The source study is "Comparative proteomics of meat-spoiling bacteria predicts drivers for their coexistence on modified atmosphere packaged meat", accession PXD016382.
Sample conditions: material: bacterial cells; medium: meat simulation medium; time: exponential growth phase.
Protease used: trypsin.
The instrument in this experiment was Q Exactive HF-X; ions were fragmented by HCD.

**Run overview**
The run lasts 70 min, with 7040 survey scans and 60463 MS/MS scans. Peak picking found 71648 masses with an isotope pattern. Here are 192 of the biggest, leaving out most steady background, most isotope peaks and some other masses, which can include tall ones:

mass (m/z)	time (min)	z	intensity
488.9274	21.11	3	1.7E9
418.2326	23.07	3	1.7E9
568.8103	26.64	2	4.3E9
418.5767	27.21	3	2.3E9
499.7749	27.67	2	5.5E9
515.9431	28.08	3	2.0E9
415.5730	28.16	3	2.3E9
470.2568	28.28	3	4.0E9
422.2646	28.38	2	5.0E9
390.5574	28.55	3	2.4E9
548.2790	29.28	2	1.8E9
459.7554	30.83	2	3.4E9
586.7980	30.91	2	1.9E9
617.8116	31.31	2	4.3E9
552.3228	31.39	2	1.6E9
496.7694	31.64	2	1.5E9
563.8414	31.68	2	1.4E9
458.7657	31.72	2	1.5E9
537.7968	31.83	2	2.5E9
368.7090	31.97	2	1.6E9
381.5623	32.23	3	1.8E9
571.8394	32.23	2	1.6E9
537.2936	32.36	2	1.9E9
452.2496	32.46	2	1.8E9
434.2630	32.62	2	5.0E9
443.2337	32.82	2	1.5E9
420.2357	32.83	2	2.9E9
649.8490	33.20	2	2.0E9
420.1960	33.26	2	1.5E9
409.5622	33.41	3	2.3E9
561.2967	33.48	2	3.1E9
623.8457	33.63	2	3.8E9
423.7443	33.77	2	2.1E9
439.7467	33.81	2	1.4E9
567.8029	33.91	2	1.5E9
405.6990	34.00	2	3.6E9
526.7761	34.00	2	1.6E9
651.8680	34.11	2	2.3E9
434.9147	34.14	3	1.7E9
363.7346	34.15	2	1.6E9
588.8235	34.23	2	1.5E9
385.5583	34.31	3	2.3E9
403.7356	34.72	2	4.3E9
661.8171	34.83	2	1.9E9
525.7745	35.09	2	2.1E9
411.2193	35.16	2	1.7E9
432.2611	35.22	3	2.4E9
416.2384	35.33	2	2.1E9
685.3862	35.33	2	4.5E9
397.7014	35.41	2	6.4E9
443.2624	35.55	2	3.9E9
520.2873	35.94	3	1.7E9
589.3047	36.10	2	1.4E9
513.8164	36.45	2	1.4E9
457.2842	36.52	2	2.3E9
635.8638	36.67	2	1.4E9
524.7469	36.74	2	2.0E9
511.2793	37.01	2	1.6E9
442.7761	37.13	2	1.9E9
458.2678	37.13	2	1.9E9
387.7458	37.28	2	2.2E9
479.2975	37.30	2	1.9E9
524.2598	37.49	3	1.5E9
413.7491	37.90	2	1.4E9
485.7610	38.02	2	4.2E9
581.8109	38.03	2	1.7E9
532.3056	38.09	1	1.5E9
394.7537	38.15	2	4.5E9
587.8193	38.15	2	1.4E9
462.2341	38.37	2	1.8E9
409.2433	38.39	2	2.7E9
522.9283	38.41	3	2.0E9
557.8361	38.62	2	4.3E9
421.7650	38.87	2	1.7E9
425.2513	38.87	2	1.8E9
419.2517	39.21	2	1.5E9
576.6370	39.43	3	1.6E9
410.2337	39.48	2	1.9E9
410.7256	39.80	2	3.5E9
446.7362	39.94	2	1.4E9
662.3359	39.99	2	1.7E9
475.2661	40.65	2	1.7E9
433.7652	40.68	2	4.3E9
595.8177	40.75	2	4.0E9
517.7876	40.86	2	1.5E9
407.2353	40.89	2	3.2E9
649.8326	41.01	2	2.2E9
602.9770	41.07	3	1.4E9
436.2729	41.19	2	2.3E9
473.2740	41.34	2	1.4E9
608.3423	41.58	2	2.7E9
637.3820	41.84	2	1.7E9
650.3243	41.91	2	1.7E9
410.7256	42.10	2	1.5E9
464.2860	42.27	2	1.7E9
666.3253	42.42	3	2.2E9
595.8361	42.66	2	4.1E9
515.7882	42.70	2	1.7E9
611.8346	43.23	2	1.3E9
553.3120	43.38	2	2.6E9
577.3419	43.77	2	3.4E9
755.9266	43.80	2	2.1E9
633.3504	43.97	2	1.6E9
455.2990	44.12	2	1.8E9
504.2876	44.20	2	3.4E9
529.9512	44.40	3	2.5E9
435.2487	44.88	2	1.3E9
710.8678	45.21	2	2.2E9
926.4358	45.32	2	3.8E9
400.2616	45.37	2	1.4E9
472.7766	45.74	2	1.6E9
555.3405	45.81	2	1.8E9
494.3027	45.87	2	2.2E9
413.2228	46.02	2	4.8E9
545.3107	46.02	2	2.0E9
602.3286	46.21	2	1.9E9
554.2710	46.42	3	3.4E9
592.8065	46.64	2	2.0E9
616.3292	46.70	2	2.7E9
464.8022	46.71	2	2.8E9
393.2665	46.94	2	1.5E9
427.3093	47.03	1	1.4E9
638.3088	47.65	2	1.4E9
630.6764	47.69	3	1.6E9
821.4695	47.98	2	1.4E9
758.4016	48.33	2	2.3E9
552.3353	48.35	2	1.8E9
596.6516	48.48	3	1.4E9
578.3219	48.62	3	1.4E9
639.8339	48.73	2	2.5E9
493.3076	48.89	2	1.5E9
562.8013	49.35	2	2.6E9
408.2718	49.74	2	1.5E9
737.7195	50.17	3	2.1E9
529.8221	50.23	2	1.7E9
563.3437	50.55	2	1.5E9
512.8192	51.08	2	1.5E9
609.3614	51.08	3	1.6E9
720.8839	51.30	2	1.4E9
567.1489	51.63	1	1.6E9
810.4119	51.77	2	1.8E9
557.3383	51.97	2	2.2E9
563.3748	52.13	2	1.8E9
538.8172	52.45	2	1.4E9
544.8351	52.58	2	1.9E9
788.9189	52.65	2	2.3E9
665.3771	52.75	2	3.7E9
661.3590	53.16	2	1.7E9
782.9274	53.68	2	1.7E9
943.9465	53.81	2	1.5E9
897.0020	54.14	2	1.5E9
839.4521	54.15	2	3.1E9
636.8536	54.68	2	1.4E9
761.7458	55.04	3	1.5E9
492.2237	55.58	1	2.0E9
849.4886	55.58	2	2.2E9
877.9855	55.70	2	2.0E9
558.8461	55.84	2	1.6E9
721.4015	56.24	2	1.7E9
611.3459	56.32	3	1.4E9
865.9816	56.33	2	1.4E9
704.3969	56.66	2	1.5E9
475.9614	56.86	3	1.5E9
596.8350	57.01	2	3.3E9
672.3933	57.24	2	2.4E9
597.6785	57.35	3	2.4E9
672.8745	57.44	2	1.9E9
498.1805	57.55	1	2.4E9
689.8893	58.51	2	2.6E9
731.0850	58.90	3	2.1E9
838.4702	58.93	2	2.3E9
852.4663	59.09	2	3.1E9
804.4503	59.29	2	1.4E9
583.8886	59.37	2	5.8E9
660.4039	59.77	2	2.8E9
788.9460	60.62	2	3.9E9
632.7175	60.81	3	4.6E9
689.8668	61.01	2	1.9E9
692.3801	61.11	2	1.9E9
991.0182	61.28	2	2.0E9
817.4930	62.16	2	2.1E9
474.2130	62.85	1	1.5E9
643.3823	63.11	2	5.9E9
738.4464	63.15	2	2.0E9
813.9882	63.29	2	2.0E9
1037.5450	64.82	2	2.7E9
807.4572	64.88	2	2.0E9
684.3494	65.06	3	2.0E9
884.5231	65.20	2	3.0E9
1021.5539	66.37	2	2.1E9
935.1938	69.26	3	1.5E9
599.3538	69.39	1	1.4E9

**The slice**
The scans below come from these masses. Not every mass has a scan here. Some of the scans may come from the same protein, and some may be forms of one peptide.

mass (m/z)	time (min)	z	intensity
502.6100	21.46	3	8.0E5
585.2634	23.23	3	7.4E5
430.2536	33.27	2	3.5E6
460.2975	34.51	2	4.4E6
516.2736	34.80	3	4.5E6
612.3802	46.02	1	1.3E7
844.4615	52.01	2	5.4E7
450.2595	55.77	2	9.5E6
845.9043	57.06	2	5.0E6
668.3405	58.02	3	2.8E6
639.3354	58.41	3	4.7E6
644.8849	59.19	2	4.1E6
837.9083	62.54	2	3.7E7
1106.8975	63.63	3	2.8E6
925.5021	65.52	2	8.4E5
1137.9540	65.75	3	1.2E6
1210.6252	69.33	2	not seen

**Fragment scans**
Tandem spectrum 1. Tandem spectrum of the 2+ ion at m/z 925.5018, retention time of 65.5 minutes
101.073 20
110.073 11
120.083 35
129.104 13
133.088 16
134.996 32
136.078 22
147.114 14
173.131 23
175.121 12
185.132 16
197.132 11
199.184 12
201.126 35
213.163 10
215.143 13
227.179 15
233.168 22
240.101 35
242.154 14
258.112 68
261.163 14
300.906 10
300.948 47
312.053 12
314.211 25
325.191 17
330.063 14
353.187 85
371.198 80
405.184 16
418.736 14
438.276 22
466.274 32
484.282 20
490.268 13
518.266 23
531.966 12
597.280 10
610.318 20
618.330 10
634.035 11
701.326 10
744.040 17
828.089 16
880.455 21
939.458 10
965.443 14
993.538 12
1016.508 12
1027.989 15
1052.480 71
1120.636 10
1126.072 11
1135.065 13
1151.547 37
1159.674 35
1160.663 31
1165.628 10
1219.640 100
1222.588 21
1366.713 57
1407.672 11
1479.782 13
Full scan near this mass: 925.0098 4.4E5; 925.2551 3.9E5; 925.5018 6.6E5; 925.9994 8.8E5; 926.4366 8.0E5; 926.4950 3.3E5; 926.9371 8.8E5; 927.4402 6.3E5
Fragment ions: -
Proposed peptides: unidentified

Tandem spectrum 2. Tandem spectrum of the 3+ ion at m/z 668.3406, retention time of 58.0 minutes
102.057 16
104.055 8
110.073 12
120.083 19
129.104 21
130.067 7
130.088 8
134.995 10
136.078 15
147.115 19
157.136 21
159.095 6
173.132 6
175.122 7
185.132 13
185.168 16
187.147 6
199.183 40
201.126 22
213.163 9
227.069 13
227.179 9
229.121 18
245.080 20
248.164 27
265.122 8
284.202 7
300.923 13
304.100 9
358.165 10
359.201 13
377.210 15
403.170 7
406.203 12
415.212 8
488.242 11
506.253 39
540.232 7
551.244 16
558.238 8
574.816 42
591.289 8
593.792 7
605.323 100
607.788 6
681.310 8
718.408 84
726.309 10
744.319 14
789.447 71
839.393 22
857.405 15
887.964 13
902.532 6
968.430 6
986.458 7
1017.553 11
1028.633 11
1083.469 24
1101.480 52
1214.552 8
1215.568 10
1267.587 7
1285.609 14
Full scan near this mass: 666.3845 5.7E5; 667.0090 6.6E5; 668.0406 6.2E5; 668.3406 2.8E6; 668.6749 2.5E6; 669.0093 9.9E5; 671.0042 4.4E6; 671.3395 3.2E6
Fragment ions:
mz,ion
147.12,y_1 +K
248.16,y_2 +T
377.21,y_3 +E
506.25,y_4 +E
605.32,y_5 +V
718.41,y_6 +I
789.45,y_7 +A
902.53,y_8 +L
1017.55,y_9 +D
558.24,b_4
744.32,b_5 +W
857.41,b_6 +L
986.46,b_7 +E
1101.48,b_8 +D
551.24,b_8 2+
607.79,b_9 2+ +L
1285.61,b_10 +A
129.10,y_1-H2O
130.09,y_1-NH3
359.20,y_3-H2O
488.24,y_4-H2O
403.17,b_3-H2O
540.23,b_4-H2O
726.31,b_5-H2O
839.39,b_6-H2O
1083.47,b_8-H2O
1267.59,b_10-H2O
102.06,a_1
265.12,a_2
157.14,int LA-CO
185.13,int LA
185.17,int IV-CO
201.13,int DL-CO
213.16,int IV
227.07,int ED-H2O
229.12,int DL
245.08,int ED
284.20,int AIV
358.17,int LED
110.07,imm(H)
136.08,imm(Y)
159.10,imm(W)
Proposed peptides:
* EYQHWLEDLAIVEETK | almost certain
From: Uncharacterized protein (CNY62_01320, A0A1D2LTS1)

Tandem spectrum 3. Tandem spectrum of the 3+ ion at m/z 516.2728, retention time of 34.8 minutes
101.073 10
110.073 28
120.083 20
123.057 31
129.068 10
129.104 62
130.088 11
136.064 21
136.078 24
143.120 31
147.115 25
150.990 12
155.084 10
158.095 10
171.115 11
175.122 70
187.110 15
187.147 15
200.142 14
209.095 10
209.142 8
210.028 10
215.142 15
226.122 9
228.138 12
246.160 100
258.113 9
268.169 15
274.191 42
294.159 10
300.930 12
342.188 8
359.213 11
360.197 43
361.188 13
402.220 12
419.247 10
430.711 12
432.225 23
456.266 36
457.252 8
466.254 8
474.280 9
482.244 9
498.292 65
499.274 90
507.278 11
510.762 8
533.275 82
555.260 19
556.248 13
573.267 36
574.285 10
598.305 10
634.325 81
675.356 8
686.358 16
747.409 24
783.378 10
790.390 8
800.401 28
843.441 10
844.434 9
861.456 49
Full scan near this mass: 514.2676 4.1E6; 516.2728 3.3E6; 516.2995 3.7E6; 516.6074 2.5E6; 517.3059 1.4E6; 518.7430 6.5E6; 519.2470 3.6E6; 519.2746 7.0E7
Fragment ions:
mz,ion
175.12,y_1 +R
246.16,y_2 +A
361.19,y_3 +D
432.23,y_4 +A
533.28,y_5 +T
634.33,y_6 +T
747.41,y_7 +L
861.46,y_8 +N
573.27,b_5
686.36,b_6 +L
800.40,b_7 +N
457.25,b_8 2+ +L
158.10,y_1-NH3
843.44,y_8-H2O
844.43,y_8-NH3
226.12,b_2-NH3
555.26,b_5-H2O
556.25,b_5-NH3
783.38,b_7-NH3
258.11,int ADA
Proposed peptides:
* NKDNTLNLTTADAR | almost certain
From: histidine kinase (BTBSAS_10265, A0A2X0QCL4)

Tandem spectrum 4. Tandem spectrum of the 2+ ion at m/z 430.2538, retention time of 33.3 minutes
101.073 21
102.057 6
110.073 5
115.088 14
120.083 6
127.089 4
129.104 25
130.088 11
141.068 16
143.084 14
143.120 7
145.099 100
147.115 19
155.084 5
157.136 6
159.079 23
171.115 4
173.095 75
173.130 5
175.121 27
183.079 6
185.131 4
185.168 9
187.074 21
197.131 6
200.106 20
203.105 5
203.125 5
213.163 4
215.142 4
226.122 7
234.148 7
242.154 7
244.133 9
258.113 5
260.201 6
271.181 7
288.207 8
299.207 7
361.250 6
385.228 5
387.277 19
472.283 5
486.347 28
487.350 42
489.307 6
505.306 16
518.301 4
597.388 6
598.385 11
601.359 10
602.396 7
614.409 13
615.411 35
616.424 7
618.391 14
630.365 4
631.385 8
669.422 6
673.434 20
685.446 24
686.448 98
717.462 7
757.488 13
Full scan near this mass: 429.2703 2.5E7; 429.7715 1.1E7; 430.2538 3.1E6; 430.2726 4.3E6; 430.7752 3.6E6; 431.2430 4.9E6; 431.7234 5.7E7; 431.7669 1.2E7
Fragment ions:
mz,ion
147.12,y_1 +K
260.20,y_2 +L
361.25,y_3 +T
489.31,y_4 +Q
602.40,y_5 +L
673.43,y_6 +A
187.07,b_2 +GE
258.11,b_3 +A
129.10,y_1-H2O
130.09,y_1-NH3
472.28,y_4-NH3
159.08,a_2
101.07,imm(Q)
102.06,imm(E)
Proposed peptides:
* GEALQTLK | highly likely
From: 16S rRNA (Guanine(966)-N(2))-methyltransferase RsmD (rsmD, A0A1D2KPV4)
Likely interfering peptide: TAAQVVIR (2+, m/z 429.27): b_2 173.10, y_1 175.12, b_3 244.13, y_2 288.21, y_3 387.28, y_4 486.35, y_5 614.41, y_6 685.45

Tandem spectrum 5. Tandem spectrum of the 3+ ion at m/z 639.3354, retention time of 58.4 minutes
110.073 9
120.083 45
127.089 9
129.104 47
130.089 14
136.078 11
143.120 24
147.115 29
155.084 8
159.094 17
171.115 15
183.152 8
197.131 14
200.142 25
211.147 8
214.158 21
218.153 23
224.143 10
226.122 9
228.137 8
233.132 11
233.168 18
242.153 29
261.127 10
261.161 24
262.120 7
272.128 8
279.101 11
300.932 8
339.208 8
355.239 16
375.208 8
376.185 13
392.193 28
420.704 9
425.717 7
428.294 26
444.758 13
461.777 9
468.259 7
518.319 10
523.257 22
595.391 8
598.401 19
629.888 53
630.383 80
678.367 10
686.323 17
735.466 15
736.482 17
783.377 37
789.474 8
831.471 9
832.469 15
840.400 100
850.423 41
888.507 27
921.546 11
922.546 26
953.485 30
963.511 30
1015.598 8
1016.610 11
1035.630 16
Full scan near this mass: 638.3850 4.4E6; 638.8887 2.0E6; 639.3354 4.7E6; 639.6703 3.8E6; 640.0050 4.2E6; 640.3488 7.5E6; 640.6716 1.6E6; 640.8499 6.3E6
Fragment ions:
mz,ion
147.12,y_1 +K
261.16,y_3 +GG
376.19,y_4 +D
523.26,y_5 +F
686.32,y_6 +Y
783.38,y_7 +P
392.19,y_7 2+
840.40,y_8 +G
420.70,y_8 2+
953.49,y_9 +I
850.42,b_7
425.72,b_7 2+
963.51,b_8 +I
129.10,y_1-H2O
130.09,y_1-NH3
375.21,int FNI
120.08,imm(F)
136.08,imm(Y)
Proposed peptides:
* IKESMFNIIGPYFDGGK | almost certain
From: 16S rRNA (Guanine(966)-N(2))-methyltransferase RsmD (rsmD, A0A1D2KPV4)

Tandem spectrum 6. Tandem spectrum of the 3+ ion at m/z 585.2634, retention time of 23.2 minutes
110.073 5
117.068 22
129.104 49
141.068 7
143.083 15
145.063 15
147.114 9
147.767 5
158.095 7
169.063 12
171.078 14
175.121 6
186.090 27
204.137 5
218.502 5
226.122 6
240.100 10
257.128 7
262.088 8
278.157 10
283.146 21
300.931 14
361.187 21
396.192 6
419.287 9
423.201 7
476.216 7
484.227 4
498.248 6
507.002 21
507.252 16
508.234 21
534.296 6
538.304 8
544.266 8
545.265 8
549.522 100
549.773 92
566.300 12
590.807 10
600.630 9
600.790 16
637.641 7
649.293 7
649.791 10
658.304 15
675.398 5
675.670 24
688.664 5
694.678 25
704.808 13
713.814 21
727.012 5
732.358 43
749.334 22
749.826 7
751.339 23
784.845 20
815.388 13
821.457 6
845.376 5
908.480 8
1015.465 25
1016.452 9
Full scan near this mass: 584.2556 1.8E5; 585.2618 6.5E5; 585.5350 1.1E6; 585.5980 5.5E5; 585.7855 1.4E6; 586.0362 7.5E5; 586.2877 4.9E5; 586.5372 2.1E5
Fragment ions:
mz,ion
147.11,y_1 +K
278.16,y_2 +M
484.23,y_8 2+
649.29,y_11 2+ +NTD
713.81,y_12 2+ +E
749.33,y_13 2+ +A
784.85,y_14 2+ +A
186.09,b_2 +AN
257.13,b_3 +A
129.10,y_1-H2O
704.81,y_12-H2O 2+
169.06,b_2-NH3
240.10,b_3-NH3
158.10,a_2
649.79,y_11 2+ iso1
Proposed peptides:
* ANAAENTDDKSTEEMK | highly likely
From: histidine kinase (BTBSAS_10265, A0A2X0QCL4)

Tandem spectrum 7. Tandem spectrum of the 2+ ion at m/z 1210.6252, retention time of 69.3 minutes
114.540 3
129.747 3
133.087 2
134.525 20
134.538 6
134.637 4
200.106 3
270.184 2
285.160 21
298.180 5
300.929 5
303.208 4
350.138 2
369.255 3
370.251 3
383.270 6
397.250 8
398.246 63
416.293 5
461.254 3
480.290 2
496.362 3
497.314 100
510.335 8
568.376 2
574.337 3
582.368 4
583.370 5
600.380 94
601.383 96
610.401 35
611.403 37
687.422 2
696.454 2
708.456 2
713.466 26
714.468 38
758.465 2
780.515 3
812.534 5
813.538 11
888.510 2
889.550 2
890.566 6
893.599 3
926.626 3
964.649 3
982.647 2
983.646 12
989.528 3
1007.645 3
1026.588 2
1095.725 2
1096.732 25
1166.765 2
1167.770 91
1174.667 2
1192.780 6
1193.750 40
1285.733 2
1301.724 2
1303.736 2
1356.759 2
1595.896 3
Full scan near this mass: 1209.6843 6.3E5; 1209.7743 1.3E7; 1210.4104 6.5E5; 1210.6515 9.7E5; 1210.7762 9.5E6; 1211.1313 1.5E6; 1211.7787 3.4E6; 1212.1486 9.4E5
Fragment ions:
mz,ion
461.25,y_4
574.34,y_5 +I
687.42,y_6 +I
758.47,y_7 +A
1285.73,y_12
1356.76,y_13 +A
350.14,b_3 +YDA
Proposed peptides:
* YDAIDQMNLAEDGILAIIANTR | highly likely
From: UPF0266 membrane protein BTBSAS_40053 (BTBSAS_40053, A0A2X0QL07)

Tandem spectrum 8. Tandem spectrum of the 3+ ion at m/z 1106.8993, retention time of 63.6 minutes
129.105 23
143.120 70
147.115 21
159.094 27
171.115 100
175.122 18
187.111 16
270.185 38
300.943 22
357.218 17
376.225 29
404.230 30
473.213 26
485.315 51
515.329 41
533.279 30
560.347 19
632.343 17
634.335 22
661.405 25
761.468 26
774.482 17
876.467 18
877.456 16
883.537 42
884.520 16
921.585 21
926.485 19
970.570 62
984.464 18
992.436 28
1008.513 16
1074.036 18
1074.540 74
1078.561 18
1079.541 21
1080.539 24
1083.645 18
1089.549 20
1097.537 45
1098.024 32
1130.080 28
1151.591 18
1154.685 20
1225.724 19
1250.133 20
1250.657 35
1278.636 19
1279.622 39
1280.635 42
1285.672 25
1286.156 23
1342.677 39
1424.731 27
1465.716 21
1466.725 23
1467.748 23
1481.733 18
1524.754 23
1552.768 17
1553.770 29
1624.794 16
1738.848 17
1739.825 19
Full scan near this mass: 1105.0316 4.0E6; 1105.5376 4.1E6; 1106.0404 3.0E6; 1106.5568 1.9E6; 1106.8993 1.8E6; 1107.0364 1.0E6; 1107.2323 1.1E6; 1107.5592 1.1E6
Fragment ions:
mz,ion
147.12,y_1 +K
376.23,y_3 +TQ
560.35,y_5 +AL
774.48,y_7 +LT
1250.13,y_21 2+
1285.67,y_22 2+ +A
1342.68,y_23 2+ +N
1524.75,y_26 2+ +SNY
171.12,b_2 +AV
270.19,b_3 +V
357.22,b_4 +S
634.34,b_6 +NY
129.11,y_1-H2O
143.12,a_2
Proposed peptides:
* AVVSNYNANNDYLLHDYTSELFLTALTQK via the M+1 peak | highly likely
From: histidine kinase (BTBSAS_10265, A0A2X0QCL4)

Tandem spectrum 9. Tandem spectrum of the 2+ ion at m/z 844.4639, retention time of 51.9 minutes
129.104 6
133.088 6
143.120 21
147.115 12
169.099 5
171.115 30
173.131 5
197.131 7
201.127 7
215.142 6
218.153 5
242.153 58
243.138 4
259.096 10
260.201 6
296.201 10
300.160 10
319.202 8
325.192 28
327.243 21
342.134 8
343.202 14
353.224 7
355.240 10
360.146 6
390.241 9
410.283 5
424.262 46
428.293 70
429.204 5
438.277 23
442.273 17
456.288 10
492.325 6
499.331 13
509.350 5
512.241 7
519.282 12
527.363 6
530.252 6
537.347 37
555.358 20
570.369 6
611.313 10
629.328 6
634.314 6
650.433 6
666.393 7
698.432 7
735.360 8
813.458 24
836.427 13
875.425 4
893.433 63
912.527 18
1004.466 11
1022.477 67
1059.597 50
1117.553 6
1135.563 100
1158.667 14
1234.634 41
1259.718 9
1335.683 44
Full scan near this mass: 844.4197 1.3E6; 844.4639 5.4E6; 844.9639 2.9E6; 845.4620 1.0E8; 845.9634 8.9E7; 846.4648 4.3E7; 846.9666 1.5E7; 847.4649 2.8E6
Fragment ions:
mz,ion
147.12,y_1 +K
260.20,y_2 +I
428.29,y_4 +PA
499.33,y_5 +A
570.37,y_6 +A
698.43,y_7 +Q
813.46,y_8 +D
912.53,y_9 +V
1059.60,y_10 +F
1158.67,y_11 +V
1259.72,y_12 +T
171.12,b_2 +GI
300.16,b_3 +E
429.20,b_4 +E
530.25,b_5 +T
629.33,b_6 +V
129.10,y_1-H2O
410.28,y_4-H2O
512.24,b_5-H2O
611.31,b_6-H2O
143.12,a_2
342.13,int EET-H2O
353.22,int APAI
360.15,int EET
Proposed peptides:
* GIEETVFVDQAAPAIK | almost certain
From: 16S rRNA (Guanine(966)-N(2))-methyltransferase RsmD (rsmD, A0A1D2KPV4)

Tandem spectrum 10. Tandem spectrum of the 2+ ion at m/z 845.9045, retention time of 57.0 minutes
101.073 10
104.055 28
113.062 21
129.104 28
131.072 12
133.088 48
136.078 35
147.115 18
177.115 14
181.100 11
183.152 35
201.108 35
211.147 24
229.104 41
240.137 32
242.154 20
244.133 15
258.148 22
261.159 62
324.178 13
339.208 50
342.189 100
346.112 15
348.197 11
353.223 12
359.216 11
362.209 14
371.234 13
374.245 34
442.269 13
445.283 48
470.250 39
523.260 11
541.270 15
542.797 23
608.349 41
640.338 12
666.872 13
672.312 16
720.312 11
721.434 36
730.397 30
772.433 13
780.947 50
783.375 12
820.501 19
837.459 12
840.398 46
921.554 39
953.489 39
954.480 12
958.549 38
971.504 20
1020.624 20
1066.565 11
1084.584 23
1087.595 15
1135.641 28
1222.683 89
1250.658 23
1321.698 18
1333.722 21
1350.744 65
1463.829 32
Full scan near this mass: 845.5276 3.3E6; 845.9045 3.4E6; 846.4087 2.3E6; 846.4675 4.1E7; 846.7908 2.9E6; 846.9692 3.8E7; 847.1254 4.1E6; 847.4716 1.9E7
Against scan 5, the neutral mass is about 225.19 Da lighter. The peaks in common include scan 5's y_1, y_3, y_5, y_7, y_8 and y_9.
Fragment ions:
mz,ion
147.12,y_1 +K
261.16,y_3 +GG
523.26,y_5 +FD
783.38,y_7 +PY
840.40,y_8 +G
953.49,y_9 +I
1066.57,y_10 +I
129.10,y_1-H2O
244.13,y_3-NH3
346.11,b_3-H2O
720.31,b_6-H2O
104.06,imm(M)
136.08,imm(Y)
Proposed peptides:
* ESM(+15.99)FNIIGPYFDGGK | almost certain
From: 16S rRNA (Guanine(966)-N(2))-methyltransferase RsmD (rsmD, A0A1D2KPV4)

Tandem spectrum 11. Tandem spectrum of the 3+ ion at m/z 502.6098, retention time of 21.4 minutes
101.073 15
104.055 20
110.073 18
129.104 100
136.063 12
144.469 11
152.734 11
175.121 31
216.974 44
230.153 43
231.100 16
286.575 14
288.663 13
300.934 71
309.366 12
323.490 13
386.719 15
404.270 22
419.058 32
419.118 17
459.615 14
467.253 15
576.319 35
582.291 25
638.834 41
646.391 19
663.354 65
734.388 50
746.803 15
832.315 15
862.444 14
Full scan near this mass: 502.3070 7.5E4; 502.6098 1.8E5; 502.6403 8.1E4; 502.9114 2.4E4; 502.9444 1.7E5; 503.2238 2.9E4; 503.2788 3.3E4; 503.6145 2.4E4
Fragment ions:
mz,ion
175.12,y_1 +R
404.27,y_3 +TK
576.32,y_5 +GD
288.66,y_5 2+
663.35,y_6 +S
734.39,y_7 +A
862.44,y_8 +Q
467.25,y_9 2+ +A
582.29,y_11 2+ +TE
638.83,y_12 2+ +I
230.15,b_2 +TK
386.72,b_7 2+
231.10,int TE
101.07,imm(Q)
Proposed peptides:
* TKITEAQASGDTKR | almost certain
From: histidine kinase (BTBSAS_10265, A0A2X0QCL4)

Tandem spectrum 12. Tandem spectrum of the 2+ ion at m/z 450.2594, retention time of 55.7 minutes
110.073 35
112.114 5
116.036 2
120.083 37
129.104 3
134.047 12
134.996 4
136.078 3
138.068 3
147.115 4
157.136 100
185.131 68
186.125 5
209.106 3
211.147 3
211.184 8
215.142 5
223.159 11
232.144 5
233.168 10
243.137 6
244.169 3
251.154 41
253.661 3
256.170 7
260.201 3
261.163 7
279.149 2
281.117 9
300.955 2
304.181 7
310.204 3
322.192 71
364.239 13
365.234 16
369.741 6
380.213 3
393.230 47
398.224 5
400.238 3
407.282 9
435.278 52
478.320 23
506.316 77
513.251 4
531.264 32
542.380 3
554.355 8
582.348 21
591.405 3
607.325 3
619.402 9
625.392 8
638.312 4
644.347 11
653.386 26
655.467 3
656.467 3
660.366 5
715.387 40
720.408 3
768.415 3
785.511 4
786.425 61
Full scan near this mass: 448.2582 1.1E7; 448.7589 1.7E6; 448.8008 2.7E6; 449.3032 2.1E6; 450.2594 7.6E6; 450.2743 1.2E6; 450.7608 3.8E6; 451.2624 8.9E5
Fragment ions:
mz,ion
134.05,y_1 +D
281.12,y_2 +F
531.26,y_4 +HL
644.35,y_5 +L
715.39,y_6 +A
786.43,y_7 +A
185.13,b_2 +IA
256.17,b_3 +A
506.32,b_5 +LH
253.66,b_5 2+
619.40,b_6 +L
310.20,b_6 2+
116.04,y_1-H2O
513.25,y_4-H2O
768.42,y_7-H2O
157.14,a_2
478.32,a_5
591.41,a_6
223.16,int LH-CO
233.17,int LF-CO
251.15,int LH
261.16,int LF
322.19,int ALH
364.24,int LHL
393.23,int AALH
398.22,int HLF
435.28,int ALHL
110.07,imm(H)
120.08,imm(F)
Proposed peptides:
* IAALHLFD | almost certain
From: Pyridoxal phosphate-dependent aminotransferase (CNY62_01705, A0A1D2LZ97)

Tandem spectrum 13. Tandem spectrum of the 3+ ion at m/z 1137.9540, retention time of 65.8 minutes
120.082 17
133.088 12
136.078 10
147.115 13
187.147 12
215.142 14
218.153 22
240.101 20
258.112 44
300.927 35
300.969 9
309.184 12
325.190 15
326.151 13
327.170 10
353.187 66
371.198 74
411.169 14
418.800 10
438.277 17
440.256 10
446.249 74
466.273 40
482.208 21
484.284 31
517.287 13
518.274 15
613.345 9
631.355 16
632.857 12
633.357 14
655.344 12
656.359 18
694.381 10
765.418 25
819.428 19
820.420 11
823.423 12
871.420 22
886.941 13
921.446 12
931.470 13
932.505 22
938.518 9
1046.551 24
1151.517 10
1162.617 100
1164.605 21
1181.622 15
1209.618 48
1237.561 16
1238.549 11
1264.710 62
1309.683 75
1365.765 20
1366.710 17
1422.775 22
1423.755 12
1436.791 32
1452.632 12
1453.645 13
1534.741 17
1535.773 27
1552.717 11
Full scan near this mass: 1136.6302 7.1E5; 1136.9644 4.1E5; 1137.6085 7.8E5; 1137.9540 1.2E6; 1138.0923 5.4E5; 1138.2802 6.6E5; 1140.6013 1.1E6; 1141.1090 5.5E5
Fragment ions:
mz,ion
147.12,y_1 +K
218.15,y_2 +A
1264.71,y_12
632.86,y_12 2+
1365.77,y_13 +T
1436.79,y_14 +A
938.52,y_19 2+
656.36,b_5
819.43,b_6 +Y
932.51,b_7 +L
1046.55,b_8 +N
1209.62,b_9 +Y
1534.74,b_12 +PNN
466.27,y_9-H2O 2+
886.94,b_15-NH3 2+
1181.62,a_9
326.15,int PNN
327.17,int PTGA
440.26,int PTGAI
120.08,imm(F)
136.08,imm(Y)
633.36,y_12 2+ iso1
Proposed peptides:
* RAEWLYLNYPNNPTGAIATPAFFAETVALAK via the M+2 peak | more likely than not
From: Pyridoxal phosphate-dependent aminotransferase (CNY62_01705, A0A1D2LZ97), if the peptide is right

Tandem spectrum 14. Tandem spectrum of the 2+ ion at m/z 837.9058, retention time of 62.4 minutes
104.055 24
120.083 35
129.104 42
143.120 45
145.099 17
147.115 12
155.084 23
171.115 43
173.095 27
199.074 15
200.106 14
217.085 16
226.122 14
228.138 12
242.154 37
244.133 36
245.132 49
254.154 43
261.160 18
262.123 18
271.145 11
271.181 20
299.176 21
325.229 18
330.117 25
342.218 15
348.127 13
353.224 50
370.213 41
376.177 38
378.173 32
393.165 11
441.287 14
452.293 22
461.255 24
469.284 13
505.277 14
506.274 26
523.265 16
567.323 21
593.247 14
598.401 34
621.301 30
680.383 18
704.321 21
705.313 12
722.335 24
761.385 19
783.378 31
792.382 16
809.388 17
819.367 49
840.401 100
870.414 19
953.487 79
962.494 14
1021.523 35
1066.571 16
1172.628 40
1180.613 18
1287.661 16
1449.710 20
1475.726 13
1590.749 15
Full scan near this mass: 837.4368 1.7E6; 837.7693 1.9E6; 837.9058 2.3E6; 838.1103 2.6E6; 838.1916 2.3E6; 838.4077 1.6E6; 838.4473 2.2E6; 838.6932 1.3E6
Against scan 10, the neutral mass is about 16.00 Da lighter. Shared peaks include scan 10's y_1, y_3, y_7, y_8, y_9 and y_10.
Fragment ions:
mz,ion
147.12,y_1 +K
261.16,y_3 +GG
783.38,y_7
840.40,y_8 +G
953.49,y_9 +I
1066.57,y_10 +I
1180.61,y_11 +N
217.09,b_2 +ES
348.13,b_3 +M
722.34,b_6 +FNI
129.10,y_1-H2O
244.13,y_3-NH3
199.07,b_2-H2O
330.12,b_3-H2O
704.32,b_6-H2O
393.17,int MFN
104.06,imm(M)
120.08,imm(F)
Proposed peptides:
* ESMFNIIGPYFDGGK | almost certain
From: 16S rRNA (Guanine(966)-N(2))-methyltransferase RsmD (rsmD, A0A1D2KPV4)

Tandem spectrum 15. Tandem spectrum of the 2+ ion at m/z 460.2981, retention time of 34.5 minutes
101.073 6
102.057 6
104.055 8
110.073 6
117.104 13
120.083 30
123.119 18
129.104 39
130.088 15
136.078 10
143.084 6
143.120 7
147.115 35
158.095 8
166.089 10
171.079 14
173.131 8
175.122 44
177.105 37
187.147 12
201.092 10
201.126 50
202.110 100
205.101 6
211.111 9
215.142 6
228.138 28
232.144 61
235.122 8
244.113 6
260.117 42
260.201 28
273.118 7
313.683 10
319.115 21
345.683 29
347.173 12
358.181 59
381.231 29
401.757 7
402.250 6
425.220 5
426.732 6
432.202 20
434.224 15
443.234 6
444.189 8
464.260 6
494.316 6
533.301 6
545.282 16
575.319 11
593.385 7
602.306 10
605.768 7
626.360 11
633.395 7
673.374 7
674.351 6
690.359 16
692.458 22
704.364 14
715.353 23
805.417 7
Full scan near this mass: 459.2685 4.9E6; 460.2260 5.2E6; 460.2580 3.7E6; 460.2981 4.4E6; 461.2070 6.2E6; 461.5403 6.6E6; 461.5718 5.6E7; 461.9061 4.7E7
Fragment ions:
mz,ion
147.12,y_1 +K
381.23,y_3 +PH
494.32,y_4 +L
593.39,y_5 +V
692.46,y_6 +V
228.14,b_2 +VQ
129.10,y_1-H2O
130.09,y_1-NH3
402.25,y_7-NH3 2+
211.11,b_2-NH3
101.07,imm(Q)
110.07,imm(H)
Proposed peptides:
* VQVVLPHK | highly likely
From: histidine kinase (BTBSAS_10265, A0A2X0QCL4)

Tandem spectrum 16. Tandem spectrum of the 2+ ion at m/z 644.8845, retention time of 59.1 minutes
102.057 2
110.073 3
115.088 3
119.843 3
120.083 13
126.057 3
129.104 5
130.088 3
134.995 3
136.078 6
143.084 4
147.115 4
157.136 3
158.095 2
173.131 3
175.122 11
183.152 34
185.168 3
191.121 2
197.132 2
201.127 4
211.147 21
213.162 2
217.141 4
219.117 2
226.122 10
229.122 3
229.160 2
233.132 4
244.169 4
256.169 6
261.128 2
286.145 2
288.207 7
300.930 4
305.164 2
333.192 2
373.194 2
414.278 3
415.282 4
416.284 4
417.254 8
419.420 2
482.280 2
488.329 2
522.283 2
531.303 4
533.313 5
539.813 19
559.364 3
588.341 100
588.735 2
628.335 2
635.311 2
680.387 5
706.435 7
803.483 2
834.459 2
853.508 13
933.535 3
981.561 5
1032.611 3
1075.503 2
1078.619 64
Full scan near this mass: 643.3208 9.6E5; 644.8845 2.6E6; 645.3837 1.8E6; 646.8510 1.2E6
Fragment ions:
mz,ion
175.12,y_1 +R
488.33,y_4 +TLV
559.36,y_5 +A
706.44,y_6 +F
853.51,y_7 +F
981.56,y_8 +Q
1078.62,y_9 +P
539.81,y_9 2+
588.34,y_10 2+ +P
211.15,b_2 +LP
158.10,y_1-NH3
482.28,y_8-H2O 2+
531.30,y_9-NH3 2+
183.15,a_2
185.17,int LV-CO
191.12,int FA-CO
213.16,int LV
219.12,int FA
226.12,int PQ
373.19,int PQF
120.08,imm(F)
Proposed peptides:
* LPPQFFATLVR | almost certain
From: Pyridoxal phosphate-dependent aminotransferase (CNY62_01705, A0A1D2LZ97)

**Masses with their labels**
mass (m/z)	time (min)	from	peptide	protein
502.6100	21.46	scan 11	TKITEAQASGDTKR	histidine kinase (A0A2X0QCL4)
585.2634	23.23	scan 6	ANAAENTDDKSTEEMK	histidine kinase (A0A2X0QCL4)
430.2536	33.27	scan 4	GEALQTLK	rsmD
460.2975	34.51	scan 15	VQVVLPHK	histidine kinase (A0A2X0QCL4)
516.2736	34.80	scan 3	NKDNTLNLTTADAR	histidine kinase (A0A2X0QCL4)
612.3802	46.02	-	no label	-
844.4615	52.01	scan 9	GIEETVFVDQAAPAIK	rsmD
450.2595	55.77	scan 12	IAALHLFD	Pyridoxal phosphate-dependent aminotransferase (A0A1D2LZ97)
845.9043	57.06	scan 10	ESM(+15.99)FNIIGPYFDGGK	rsmD
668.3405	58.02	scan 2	EYQHWLEDLAIVEETK	Uncharacterized protein (A0A1D2LTS1)
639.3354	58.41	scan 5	IKESMFNIIGPYFDGGK	rsmD
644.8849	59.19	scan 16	LPPQFFATLVR	Pyridoxal phosphate-dependent aminotransferase (A0A1D2LZ97)
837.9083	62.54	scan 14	ESMFNIIGPYFDGGK	rsmD
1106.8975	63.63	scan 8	AVVSNYNANNDYLLHDYTSELFLTALTQK via the M+1 peak	histidine kinase (A0A2X0QCL4)
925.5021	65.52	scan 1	no label	-
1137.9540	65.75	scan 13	RAEWLYLNYPNNPTGAIATPAFFAETVALAK via the M+2 peak (uncertain)	Pyridoxal phosphate-dependent aminotransferase (A0A1D2LZ97), if the peptide is right
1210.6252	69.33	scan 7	YDAIDQMNLAEDGILAIIANTR	UPF0266 membrane protein BTBSAS_40053 (A0A2X0QL07)

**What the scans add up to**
- Scans 3, 6, 8, 11 and 15: 5 peptides of histidine kinase (BTBSAS_10265, A0A2X0QCL4). These scans cover residues 44-86, 94-109, 113-126 and 711-718 of its 727 residues.
- Scans 4, 5, 9, 10 and 14: 4 peptides of 16S rRNA (Guanine(966)-N(2))-methyltransferase RsmD (rsmD, A0A1D2KPV4). These scans cover residues 28-44, 63-78 and 98-105 of its 184 residues.
- Scans 12 and 16: 2 peptides of Pyridoxal phosphate-dependent aminotransferase (CNY62_01705, A0A1D2LZ97). These scans cover residues 10-20 and 381-388 of its 388 residues. Scan 13 may belong here too.